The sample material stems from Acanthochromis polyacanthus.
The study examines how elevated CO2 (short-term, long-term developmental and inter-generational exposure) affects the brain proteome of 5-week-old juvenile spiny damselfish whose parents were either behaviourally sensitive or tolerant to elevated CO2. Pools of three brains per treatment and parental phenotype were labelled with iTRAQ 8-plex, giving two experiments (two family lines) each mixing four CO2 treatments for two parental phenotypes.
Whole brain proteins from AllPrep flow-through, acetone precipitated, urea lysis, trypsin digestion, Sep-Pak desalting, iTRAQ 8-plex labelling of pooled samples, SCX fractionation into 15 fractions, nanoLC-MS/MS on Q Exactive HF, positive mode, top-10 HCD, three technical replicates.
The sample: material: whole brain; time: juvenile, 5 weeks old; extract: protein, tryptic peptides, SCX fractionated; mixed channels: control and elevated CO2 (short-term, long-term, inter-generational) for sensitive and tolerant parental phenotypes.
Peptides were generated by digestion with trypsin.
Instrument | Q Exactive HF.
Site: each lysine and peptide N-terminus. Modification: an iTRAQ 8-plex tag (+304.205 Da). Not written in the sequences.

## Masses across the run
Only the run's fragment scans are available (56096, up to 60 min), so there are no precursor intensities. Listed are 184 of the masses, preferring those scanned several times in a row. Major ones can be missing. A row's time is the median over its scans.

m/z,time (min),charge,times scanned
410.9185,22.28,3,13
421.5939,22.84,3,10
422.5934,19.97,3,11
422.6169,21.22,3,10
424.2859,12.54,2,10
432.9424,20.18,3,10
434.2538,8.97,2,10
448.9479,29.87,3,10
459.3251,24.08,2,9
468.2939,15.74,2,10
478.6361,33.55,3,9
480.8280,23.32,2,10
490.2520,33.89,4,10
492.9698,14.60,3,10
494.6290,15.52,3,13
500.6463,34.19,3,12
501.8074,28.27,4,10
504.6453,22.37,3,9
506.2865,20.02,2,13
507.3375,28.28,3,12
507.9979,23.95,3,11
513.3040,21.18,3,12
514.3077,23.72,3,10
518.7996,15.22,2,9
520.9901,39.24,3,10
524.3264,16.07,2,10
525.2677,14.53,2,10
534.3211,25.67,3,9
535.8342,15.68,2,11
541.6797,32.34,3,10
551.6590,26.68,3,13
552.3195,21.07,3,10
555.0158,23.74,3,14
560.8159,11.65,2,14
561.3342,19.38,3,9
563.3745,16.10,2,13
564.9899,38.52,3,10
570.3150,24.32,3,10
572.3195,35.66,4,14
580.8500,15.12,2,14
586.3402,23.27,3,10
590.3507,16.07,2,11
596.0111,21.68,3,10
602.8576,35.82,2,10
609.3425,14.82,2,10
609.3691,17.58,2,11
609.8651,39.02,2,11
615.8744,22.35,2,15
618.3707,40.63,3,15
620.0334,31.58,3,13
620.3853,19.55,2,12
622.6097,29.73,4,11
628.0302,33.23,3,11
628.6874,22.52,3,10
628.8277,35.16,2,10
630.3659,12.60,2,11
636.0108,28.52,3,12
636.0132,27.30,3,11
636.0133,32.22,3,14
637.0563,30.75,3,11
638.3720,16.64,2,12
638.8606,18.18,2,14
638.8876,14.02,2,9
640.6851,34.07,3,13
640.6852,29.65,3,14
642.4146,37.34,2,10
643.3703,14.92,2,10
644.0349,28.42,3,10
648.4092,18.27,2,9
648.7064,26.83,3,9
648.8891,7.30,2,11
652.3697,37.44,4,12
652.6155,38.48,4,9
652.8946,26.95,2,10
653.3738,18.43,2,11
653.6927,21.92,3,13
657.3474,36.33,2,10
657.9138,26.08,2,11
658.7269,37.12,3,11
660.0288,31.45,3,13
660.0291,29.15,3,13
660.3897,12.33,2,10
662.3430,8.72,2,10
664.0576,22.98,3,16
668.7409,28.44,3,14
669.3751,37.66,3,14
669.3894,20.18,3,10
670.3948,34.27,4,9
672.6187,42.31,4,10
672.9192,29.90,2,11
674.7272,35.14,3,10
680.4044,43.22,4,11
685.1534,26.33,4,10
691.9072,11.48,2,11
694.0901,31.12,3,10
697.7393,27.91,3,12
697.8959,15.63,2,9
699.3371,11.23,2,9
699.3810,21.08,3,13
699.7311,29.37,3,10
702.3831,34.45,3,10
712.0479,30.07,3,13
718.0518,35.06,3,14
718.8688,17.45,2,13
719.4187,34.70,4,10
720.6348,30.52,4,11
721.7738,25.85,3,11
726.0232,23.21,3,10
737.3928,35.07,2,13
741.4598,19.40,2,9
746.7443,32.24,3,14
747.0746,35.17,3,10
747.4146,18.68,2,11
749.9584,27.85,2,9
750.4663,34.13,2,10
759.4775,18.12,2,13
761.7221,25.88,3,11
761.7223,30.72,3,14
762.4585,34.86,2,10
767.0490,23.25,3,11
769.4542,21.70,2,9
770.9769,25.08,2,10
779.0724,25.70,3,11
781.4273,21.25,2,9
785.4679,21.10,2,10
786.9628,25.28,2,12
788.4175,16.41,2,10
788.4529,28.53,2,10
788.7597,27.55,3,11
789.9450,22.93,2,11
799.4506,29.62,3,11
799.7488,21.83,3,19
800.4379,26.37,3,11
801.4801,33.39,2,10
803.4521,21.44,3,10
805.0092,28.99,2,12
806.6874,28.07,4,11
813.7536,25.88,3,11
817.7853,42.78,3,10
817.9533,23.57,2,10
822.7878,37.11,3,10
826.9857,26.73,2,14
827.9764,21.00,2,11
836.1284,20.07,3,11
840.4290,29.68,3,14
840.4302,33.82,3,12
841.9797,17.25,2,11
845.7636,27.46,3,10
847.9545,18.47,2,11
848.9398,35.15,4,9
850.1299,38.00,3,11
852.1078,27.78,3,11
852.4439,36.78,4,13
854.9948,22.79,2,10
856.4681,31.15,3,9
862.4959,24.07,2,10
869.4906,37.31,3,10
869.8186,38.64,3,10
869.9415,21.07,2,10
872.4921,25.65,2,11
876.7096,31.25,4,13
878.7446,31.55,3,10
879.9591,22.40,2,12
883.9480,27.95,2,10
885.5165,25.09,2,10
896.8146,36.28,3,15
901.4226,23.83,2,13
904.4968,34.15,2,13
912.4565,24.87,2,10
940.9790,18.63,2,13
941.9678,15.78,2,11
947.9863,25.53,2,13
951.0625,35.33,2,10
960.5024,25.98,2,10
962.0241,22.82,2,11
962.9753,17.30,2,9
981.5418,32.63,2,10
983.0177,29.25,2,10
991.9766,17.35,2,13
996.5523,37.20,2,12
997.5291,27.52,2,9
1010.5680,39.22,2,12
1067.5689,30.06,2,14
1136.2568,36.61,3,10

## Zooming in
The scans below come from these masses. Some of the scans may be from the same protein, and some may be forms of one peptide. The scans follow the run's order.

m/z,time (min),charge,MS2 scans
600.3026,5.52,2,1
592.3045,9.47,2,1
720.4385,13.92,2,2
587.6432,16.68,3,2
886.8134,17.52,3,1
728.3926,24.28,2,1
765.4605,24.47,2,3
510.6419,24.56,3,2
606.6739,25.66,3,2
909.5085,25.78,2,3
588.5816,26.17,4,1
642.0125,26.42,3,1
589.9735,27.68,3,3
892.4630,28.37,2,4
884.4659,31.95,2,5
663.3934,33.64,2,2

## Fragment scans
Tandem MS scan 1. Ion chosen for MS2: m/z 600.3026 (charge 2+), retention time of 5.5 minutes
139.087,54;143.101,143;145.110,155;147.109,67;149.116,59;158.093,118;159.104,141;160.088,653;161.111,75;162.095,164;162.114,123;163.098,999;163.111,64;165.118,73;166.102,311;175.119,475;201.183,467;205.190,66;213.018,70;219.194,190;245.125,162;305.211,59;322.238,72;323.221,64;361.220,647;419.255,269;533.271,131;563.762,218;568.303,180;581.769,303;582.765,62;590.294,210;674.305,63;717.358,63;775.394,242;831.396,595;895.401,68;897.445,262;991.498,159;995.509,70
Peak labels: 175.119 = y1; 361.220 = y3; 533.271 = y5; 419.255 = b1; 158.093 = y1-NH3; 245.125 = y2-NH3; 775.394 = b5-CH4SO; 568.303 = precursor-CH4SO^2; 305.211 = tag ion
Candidate sequences:
1) NTM[+15.9949]GDVSR - confident

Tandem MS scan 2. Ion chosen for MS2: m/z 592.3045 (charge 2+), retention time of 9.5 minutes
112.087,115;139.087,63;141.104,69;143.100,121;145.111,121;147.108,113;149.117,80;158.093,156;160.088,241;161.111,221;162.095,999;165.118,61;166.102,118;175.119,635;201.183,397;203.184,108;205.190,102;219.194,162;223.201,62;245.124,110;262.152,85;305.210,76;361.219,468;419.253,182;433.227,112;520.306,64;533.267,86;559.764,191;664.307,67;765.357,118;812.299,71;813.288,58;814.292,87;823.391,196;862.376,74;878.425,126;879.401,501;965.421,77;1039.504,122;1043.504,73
Relative to scan 1, this peptide measures about 16.00 Da lighter. The peaks in common include scan 1's b1, y1, y3 and y5.
Peak labels: 175.119 = y1; 262.152 = y2; 361.219 = y3; 533.267 = y5; 664.307 = y6; 765.357 = y7; 419.253 = b1; 520.306 = b2; 823.391 = b5; 158.093 = y1-NH3; 245.124 = y2-NH3; 112.087 = immonium R-NH3
Candidate sequences:
1) NTMGDVSR - confident

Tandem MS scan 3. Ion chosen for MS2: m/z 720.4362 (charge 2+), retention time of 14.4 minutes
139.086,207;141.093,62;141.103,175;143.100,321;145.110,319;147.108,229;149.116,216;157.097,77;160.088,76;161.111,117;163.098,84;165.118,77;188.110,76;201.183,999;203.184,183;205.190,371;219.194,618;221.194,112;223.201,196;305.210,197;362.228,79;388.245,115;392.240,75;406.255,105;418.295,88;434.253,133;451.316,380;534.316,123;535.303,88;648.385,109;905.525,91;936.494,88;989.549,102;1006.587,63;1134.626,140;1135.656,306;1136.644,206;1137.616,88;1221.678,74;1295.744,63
Peak labels: 451.316 = y1; 434.253 = b1; 535.303 = b2; 648.385 = b3; 989.549 = b6; 406.255 = a1; 305.210 = tag ion
Candidate sequences:
1) ETIVNQK - probable

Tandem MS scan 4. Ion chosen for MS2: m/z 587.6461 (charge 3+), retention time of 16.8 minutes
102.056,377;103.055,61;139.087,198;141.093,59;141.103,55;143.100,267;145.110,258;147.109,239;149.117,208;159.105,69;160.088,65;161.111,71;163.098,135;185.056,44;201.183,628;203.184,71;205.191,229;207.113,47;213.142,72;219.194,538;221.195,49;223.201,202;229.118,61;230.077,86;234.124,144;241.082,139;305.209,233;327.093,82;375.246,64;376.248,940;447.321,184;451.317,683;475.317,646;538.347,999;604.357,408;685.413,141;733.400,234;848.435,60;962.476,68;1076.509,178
Peak labels: nothing assigned
Candidate sequences: no reliable match

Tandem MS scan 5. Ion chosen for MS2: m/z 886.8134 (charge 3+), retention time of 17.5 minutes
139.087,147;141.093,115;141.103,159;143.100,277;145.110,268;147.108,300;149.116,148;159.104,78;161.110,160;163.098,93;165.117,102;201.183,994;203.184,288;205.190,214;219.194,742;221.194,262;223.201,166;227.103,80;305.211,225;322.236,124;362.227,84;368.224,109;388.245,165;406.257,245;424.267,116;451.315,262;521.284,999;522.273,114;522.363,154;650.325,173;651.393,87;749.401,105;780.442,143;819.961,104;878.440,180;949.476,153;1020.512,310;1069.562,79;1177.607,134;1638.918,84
Peak labels: nothing assigned
Candidate sequences: no peptide assigned

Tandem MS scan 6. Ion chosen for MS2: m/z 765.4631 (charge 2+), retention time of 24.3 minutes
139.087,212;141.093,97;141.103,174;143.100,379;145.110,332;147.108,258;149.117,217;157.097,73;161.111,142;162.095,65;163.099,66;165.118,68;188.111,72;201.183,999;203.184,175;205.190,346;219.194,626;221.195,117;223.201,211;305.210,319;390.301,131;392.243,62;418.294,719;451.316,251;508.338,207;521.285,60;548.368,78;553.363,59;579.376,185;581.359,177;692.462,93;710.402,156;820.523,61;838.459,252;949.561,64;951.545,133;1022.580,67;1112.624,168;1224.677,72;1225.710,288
Peak labels: 451.316 = y1; 508.338 = y2; 579.376 = y3; 692.462 = y4; 820.523 = y5; 949.561 = y6; 1112.624 = y7; 418.294 = b1; 581.359 = b2; 710.402 = b3; 838.459 = b4; 951.545 = b5; 1022.580 = b6; 390.301 = a1; 553.363 = a2; 305.210 = tag ion
Candidate sequences:
1) LYEQLAGK - confident

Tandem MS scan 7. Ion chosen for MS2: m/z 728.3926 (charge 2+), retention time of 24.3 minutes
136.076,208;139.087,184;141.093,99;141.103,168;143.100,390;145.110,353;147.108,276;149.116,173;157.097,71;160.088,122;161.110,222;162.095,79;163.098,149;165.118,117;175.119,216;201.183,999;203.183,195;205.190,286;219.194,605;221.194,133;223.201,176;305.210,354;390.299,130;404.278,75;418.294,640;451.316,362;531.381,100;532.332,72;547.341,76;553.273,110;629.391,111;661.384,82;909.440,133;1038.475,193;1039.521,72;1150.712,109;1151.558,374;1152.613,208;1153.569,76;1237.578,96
Peak labels: 175.119 = y1; 553.273 = y4; 909.440 = y7; 1038.475 = y8; 418.294 = b1; 547.341 = b2; 661.384 = b3; 390.299 = a1; 136.076 = immonium Y; 305.210 = tag ion
Candidate sequences:
1) LENLEQYSR - confident

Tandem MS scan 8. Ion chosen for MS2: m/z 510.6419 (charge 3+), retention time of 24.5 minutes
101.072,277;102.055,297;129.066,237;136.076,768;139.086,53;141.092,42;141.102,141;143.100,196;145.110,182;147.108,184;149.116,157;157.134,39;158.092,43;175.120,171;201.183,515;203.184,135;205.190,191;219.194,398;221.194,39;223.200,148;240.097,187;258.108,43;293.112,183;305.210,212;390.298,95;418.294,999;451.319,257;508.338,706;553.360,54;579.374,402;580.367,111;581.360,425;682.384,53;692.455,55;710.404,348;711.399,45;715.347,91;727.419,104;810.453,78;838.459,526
The same neutral mass as scan 6, at another charge and at about the same time. Shared peaks include scan 6's b1, b2, b3, b4, y1, y2, y3 and y4.
Peak labels: 451.319 = y1; 508.338 = y2; 579.374 = y3; 692.455 = y4; 418.294 = b1; 581.360 = b2; 710.404 = b3; 838.459 = b4; 390.298 = a1; 553.360 = a2; 129.066 = internal AG; 240.097 = internal EQ-H2O; 258.108 = internal EQ; 293.112 = internal YE; 101.072 = immonium Q; 102.055 = immonium E; 136.076 = immonium Y; 305.210 = tag ion
Candidate sequences:
1) LYEQLAGK - confident

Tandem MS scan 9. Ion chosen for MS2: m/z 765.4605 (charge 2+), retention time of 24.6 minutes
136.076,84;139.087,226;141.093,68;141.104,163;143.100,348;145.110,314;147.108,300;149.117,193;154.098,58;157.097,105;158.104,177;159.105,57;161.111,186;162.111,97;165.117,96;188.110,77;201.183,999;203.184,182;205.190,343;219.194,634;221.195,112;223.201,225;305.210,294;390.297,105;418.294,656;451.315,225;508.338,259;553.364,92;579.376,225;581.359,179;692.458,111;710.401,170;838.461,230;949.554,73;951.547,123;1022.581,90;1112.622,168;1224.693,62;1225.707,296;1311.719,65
Same neutral mass as scan 8, in a different charge state and at about the same time. Shared peaks include scan 8's b1, b2, b3, b4, y1, y2, y3 and y4.
Peak labels: 451.315 = y1; 508.338 = y2; 579.376 = y3; 692.458 = y4; 949.554 = y6; 1112.622 = y7; 418.294 = b1; 581.359 = b2; 710.401 = b3; 838.461 = b4; 951.547 = b5; 1022.581 = b6; 390.297 = a1; 553.364 = a2; 136.076 = immonium Y; 305.210 = tag ion
Candidate sequences:
1) LYEQLAGK - confident

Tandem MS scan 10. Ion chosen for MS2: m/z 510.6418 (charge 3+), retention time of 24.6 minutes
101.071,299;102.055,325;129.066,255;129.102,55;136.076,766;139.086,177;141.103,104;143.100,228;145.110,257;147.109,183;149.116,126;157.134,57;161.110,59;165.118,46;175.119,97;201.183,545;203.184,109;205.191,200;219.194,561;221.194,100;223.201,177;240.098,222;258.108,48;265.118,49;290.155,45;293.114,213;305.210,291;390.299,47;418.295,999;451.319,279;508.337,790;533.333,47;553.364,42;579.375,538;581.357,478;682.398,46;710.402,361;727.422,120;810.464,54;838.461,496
Same precursor as scan 8 and at about the same time. Recurring here: that scan's b1, b2, b3, b4, y1, y2 and y3.
Peak labels: 451.319 = y1; 508.337 = y2; 579.375 = y3; 418.295 = b1; 581.357 = b2; 710.402 = b3; 838.461 = b4; 390.299 = a1; 553.364 = a2; 682.398 = a3; 810.464 = a4; 129.066 = internal AG; 240.098 = internal EQ-H2O; 258.108 = internal EQ; 265.118 = internal YE-CO; 293.114 = internal YE; 101.071 = immonium Q; 102.055 = immonium E; 136.076 = immonium Y; 305.210 = tag ion
Candidate sequences:
1) LYEQLAGK - confident

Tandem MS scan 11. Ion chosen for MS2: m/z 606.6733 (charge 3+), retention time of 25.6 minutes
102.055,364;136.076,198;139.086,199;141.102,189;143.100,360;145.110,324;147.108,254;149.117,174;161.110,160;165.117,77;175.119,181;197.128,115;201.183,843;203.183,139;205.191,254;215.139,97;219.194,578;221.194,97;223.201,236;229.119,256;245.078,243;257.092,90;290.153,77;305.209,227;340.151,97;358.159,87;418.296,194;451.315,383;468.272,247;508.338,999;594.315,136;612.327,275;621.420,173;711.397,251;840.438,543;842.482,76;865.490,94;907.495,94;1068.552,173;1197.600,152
Peak labels: 451.315 = y1; 508.338 = y2; 621.420 = y3; 865.490 = y5; 468.272 = b1; 612.327 = b3; 711.397 = b4; 840.438 = b5; 1068.552 = b7; 1197.600 = b8; 594.315 = b3-H2O; 340.151 = internal EID-H2O; 358.159 = internal EID; 102.055 = immonium E; 136.076 = immonium Y; 305.209 = tag ion
Candidate sequences:
1) YGSVEIDELGK - confident

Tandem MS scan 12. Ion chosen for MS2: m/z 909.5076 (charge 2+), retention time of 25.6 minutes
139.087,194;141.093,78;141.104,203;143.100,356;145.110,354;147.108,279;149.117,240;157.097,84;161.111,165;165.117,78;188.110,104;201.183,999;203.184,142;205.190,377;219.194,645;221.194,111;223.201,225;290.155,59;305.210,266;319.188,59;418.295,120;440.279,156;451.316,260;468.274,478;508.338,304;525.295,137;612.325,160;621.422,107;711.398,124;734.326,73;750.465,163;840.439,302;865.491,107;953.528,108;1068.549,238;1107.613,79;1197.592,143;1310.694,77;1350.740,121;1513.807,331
The same neutral mass as scan 11, at another charge and at about the same time. Shared peaks include that scan's b4, b5, b7, b8, y1, y2, y3 and y5.
Peak labels: 451.316 = y1; 508.338 = y2; 621.422 = y3; 750.465 = y4; 865.491 = y5; 1107.613 = y7; 1350.740 = y10; 468.274 = b1; 525.295 = b2; 612.325 = b3; 711.398 = b4; 840.439 = b5; 953.528 = b6; 1068.549 = b7; 1197.592 = b8; 440.279 = a1; 305.210 = tag ion
Candidate sequences:
1) YGSVEIDELGK - confident

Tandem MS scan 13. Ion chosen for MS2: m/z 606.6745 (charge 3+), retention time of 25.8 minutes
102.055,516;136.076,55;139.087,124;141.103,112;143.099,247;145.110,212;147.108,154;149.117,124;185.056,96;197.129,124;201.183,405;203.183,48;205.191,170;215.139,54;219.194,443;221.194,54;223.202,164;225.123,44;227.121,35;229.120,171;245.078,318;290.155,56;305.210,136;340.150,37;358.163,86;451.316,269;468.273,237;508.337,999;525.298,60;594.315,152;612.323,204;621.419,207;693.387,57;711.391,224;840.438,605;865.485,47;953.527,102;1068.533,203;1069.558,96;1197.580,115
Same neutral mass as scan 12, at another charge and at about the same time. Recurring here: that scan's b5, b6, b7, b8, y1, y2, y3 and y5.
Peak labels: 451.316 = y1; 508.337 = y2; 621.419 = y3; 865.485 = y5; 468.273 = b1; 525.298 = b2; 612.323 = b3; 711.391 = b4; 840.438 = b5; 953.527 = b6; 1068.533 = b7; 1197.580 = b8; 594.315 = b3-H2O; 693.387 = b4-H2O; 245.078 = internal DE; 102.055 = immonium E; 136.076 = immonium Y; 305.210 = tag ion
Candidate sequences:
1) YGSVEIDELGK - confident

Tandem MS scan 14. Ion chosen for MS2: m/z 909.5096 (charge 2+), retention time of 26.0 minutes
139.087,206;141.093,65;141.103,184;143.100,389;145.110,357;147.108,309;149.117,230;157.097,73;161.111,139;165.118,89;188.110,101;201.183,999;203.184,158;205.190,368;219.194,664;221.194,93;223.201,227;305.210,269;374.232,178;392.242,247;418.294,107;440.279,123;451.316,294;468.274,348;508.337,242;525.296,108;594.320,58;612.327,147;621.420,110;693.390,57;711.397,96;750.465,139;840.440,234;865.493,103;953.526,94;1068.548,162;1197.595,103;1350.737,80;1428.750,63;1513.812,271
The same neutral mass as scan 13, at another charge and at about the same time. The peaks in common include scan 13's b5, b6, b7, b8, y1, y2, y3 and y5.
Peak labels: 451.316 = y1; 508.337 = y2; 621.420 = y3; 750.465 = y4; 865.493 = y5; 1350.737 = y10; 468.274 = b1; 525.296 = b2; 612.327 = b3; 711.397 = b4; 840.440 = b5; 953.526 = b6; 1068.548 = b7; 1197.595 = b8; 594.320 = b3-H2O; 693.390 = b4-H2O; 440.279 = a1; 305.210 = tag ion
Candidate sequences:
1) YGSVEIDELGK - confident

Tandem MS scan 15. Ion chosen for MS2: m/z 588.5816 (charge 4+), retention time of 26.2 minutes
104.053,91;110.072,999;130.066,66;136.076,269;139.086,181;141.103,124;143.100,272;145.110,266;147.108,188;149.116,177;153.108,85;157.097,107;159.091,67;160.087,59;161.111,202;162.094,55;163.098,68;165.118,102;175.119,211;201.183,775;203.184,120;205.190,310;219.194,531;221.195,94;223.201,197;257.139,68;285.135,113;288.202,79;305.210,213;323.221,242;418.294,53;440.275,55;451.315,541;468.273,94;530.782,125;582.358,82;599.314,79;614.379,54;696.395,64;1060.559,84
Peak labels: 451.315 = y1; 582.358 = y2; 696.395 = y3; 1060.559 = b5; 530.782 = b5^2; 599.314 = b6^2; 104.053 = immonium M; 110.072 = immonium H; 159.091 = immonium W; 305.210 = tag ion
Candidate sequences:
1) FREWHHFLVVNMK - probable

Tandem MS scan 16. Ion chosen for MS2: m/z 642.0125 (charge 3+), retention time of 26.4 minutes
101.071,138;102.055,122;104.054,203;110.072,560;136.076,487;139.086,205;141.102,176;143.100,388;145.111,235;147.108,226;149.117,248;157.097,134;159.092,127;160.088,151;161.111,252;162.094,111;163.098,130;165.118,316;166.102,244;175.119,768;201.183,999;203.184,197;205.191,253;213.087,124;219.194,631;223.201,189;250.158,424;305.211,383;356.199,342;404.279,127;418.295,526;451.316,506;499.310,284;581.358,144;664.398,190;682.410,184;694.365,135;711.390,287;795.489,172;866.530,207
Peak labels: 175.119 = y1; 499.310 = y4; 250.158 = y4^2; 711.390 = y6; 356.199 = y6^2; 418.295 = b1; 581.358 = b2; 682.410 = b3; 795.489 = b4; 866.530 = b5; 694.365 = y6-NH3; 664.398 = b3-H2O; 104.054 = immonium M; 136.076 = immonium Y; 305.211 = tag ion
Candidate sequences:
1) LYTLAMTDPDAPRR - confident

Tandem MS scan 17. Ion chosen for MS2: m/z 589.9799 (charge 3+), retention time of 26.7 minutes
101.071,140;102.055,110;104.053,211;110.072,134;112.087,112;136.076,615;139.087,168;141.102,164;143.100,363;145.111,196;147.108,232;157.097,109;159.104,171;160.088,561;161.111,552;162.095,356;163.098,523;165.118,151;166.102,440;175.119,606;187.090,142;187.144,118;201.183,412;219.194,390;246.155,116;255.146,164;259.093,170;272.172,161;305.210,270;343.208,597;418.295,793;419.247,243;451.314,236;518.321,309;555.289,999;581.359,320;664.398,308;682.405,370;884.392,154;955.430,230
Relative to scan 16, the neutral mass is about 156.10 Da lighter. Shared peaks include that scan's b1, b2, b3 and y1. Shifted by that mass: that scan's y4 to 343.208 (y3 here), y6 to 555.289 (y5 here).
Peak labels: 175.119 = y1; 272.172 = y2; 343.208 = y3; 555.289 = y5; 418.295 = b1; 581.359 = b2; 682.405 = b3; 255.146 = y2-NH3; 884.392 = y8-H2O; 955.430 = y9-H2O; 664.398 = b3-H2O; 104.053 = immonium M; 112.087 = immonium R-NH3; 136.076 = immonium Y; 305.210 = tag ion
Candidate sequences:
1) LYTLAMTDPDAPR - confident

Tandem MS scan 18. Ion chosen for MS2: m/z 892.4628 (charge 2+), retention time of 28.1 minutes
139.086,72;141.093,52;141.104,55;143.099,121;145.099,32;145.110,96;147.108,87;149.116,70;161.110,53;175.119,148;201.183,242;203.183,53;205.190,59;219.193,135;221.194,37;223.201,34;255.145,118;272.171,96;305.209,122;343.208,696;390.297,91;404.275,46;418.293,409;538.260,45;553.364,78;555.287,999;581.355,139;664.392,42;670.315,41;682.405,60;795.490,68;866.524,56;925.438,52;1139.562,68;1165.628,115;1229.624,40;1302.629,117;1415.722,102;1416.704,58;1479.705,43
Against scan 17, the neutral mass is about 15.99 Da heavier. Recurring here: scan 17's b1, b2, b3, y1, y2, y3 and y5.
Peak labels: 175.119 = y1; 272.171 = y2; 343.208 = y3; 555.287 = y5; 670.315 = y6; 418.293 = b1; 581.355 = b2; 682.405 = b3; 795.490 = b4; 866.524 = b5; 1229.624 = b8; 255.145 = y2-NH3; 538.260 = y5-NH3; 925.438 = y9-CH4SO; 1139.562 = y11-CH4SO; 1302.629 = y12-CH4SO; 664.392 = b3-H2O; 390.297 = a1; 553.364 = a2
Candidate sequences:
1) LYTLAM[+15.9949]TDPDAPR - confident

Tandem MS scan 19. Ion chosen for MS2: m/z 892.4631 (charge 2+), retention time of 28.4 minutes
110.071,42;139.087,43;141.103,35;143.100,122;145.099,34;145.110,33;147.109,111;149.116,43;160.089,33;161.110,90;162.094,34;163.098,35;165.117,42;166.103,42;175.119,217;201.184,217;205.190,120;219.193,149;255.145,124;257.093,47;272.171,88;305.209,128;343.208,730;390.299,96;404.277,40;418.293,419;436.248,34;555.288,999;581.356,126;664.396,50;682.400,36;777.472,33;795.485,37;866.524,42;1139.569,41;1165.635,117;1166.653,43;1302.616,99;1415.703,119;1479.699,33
Same precursor as scan 18 and at about the same time. Shared peaks include that scan's b2, b3, b4, b5, y1, y2, y3 and y5.
Peak labels: 175.119 = y1; 272.171 = y2; 343.208 = y3; 555.288 = y5; 418.293 = b1; 581.356 = b2; 682.400 = b3; 795.485 = b4; 866.524 = b5; 255.145 = y2-NH3; 1139.569 = y11-CH4SO; 1302.616 = y12-CH4SO; 664.396 = b3-H2O; 777.472 = b4-H2O; 1165.635 = b8-CH4SO; 390.299 = a1; 305.209 = tag ion
Candidate sequences:
1) LYTLAM[+15.9949]TDPDAPR - confident

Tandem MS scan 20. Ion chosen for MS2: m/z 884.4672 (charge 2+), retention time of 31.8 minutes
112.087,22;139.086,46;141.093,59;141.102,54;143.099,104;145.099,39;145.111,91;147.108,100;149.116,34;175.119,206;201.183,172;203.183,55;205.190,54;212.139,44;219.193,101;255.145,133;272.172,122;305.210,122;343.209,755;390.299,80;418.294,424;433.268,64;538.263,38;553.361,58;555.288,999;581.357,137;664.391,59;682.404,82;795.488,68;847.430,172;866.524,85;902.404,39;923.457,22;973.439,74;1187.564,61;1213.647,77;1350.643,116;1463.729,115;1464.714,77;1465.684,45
Same neutral mass as scan 17, in a different charge state, but 5 min later. Recurring here: that scan's b1, b2, b3, y1, y2, y3 and y5.
Peak labels: 175.119 = y1; 272.172 = y2; 343.209 = y3; 555.288 = y5; 902.404 = y8; 973.439 = y9; 1187.564 = y11; 1350.643 = y12; 418.294 = b1; 581.357 = b2; 682.404 = b3; 795.488 = b4; 866.524 = b5; 1213.647 = b8; 255.145 = y2-NH3; 538.263 = y5-NH3; 664.391 = b3-H2O; 390.299 = a1; 553.361 = a2; 112.087 = immonium R-NH3; 305.210 = tag ion
Candidate sequences:
1) LYTLAMTDPDAPR - confident

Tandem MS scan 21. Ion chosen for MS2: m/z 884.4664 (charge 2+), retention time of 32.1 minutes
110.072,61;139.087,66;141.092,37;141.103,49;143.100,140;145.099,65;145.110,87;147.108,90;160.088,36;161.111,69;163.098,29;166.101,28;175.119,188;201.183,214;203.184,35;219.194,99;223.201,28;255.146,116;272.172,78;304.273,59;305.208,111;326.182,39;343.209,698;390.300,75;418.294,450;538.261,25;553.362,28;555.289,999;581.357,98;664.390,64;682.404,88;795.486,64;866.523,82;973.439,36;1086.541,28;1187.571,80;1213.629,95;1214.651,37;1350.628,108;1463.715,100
Same neutral mass as scan 17, at another charge, but 5 min later. Recurring here: scan 17's b1, b2, b3, y1, y2, y3 and y5.
Peak labels: 175.119 = y1; 272.172 = y2; 343.209 = y3; 555.289 = y5; 973.439 = y9; 1086.541 = y10; 1187.571 = y11; 1350.628 = y12; 418.294 = b1; 581.357 = b2; 682.404 = b3; 795.486 = b4; 866.523 = b5; 1213.629 = b8; 255.146 = y2-NH3; 326.182 = y3-NH3; 538.261 = y5-NH3; 664.390 = b3-H2O; 390.300 = a1; 553.362 = a2
Candidate sequences:
1) LYTLAMTDPDAPR - confident

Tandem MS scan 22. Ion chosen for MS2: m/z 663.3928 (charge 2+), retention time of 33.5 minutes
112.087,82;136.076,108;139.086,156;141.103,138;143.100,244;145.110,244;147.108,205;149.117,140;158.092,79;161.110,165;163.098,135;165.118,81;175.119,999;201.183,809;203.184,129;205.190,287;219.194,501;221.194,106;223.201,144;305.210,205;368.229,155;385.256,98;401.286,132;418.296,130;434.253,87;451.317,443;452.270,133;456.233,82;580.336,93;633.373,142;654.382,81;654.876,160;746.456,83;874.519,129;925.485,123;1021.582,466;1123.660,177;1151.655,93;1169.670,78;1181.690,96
Peak labels: 175.119 = y1; 385.256 = y3; 633.373 = y5; 746.456 = y6; 874.519 = y7; 580.336 = b2; 158.092 = y1-NH3; 368.229 = y3-NH3; 112.087 = immonium R-NH3; 305.210 = tag ion
Candidate sequences:
1) FQLTFPLR - probable

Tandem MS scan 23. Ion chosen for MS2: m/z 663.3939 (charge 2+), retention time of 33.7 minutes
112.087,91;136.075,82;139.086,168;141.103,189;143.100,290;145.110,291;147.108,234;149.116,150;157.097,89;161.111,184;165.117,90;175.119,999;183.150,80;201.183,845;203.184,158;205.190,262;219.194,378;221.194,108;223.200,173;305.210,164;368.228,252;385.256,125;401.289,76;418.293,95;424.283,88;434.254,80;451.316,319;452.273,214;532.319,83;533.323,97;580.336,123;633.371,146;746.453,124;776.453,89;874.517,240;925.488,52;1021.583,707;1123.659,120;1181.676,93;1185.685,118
Same precursor as scan 22 and at about the same time. Recurring here: scan 22's b2, y1, y3, y5, y6 and y7.
Peak labels: 175.119 = y1; 385.256 = y3; 532.319 = y4; 633.371 = y5; 746.453 = y6; 874.517 = y7; 452.273 = b1; 580.336 = b2; 368.228 = y3-NH3; 776.453 = b4-H2O; 1021.583 = b6-NH3; 424.283 = a1; 112.087 = immonium R-NH3; 305.210 = tag ion
Candidate sequences:
1) FQLTFPLR - confident

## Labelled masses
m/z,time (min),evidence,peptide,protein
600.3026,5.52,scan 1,NTM[+15.9949]GDVSR,Neuronal pentraxin 1 (A0A3Q1H6P9)
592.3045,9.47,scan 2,NTMGDVSR,Neuronal pentraxin 1 (A0A3Q1H6P9)
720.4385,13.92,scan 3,ETIVNQK,Neuronal pentraxin 1 (A0A3Q1H6P9)
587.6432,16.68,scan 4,unknown,-
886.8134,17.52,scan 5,unknown,-
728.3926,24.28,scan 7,LENLEQYSR,Neuronal pentraxin 1 (A0A3Q1H6P9)
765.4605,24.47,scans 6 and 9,LYEQLAGK,Phosphatidylethanolamine binding protein 1 (A0A3Q1GL66)
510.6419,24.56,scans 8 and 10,LYEQLAGK,Phosphatidylethanolamine binding protein 1 (A0A3Q1GL66)
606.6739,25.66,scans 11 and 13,YGSVEIDELGK,Phosphatidylethanolamine binding protein 1 (A0A3Q1GL66)
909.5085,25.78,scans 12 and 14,YGSVEIDELGK,Phosphatidylethanolamine binding protein 1 (A0A3Q1GL66)
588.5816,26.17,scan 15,FREWHHFLVVNMK,Phosphatidylethanolamine binding protein 1 (A0A3Q1GL66)
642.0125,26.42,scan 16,LYTLAMTDPDAPRR,Phosphatidylethanolamine binding protein 1 (A0A3Q1GL66)
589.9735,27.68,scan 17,LYTLAMTDPDAPR,Phosphatidylethanolamine binding protein 1 (A0A3Q1GL66)
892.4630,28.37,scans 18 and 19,LYTLAM[+15.9949]TDPDAPR,Phosphatidylethanolamine binding protein 1 (A0A3Q1GL66)
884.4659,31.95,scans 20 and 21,LYTLAMTDPDAPR,Phosphatidylethanolamine binding protein 1 (A0A3Q1GL66)
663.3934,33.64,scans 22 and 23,FQLTFPLR,Neuronal pentraxin 1 (A0A3Q1H6P9)

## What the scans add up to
- Scans 1, 2, 3, 7, 22 and 23: 4 peptides of Neuronal pentraxin 1 (A0A3Q1H6P9). These scans cover residues 70-76, 109-116, 136-144 and 219-226 of its 423 residues.
- Scans 6, 8, 9, 10, 11, 12, 13, 14, 15, 16, 17, 18, 19, 20 and 21: 5 peptides of Phosphatidylethanolamine binding protein 1 (A0A3Q1GL66). These scans cover residues 29-39, 63-76, 81-93 and 180-187 of its 187 residues.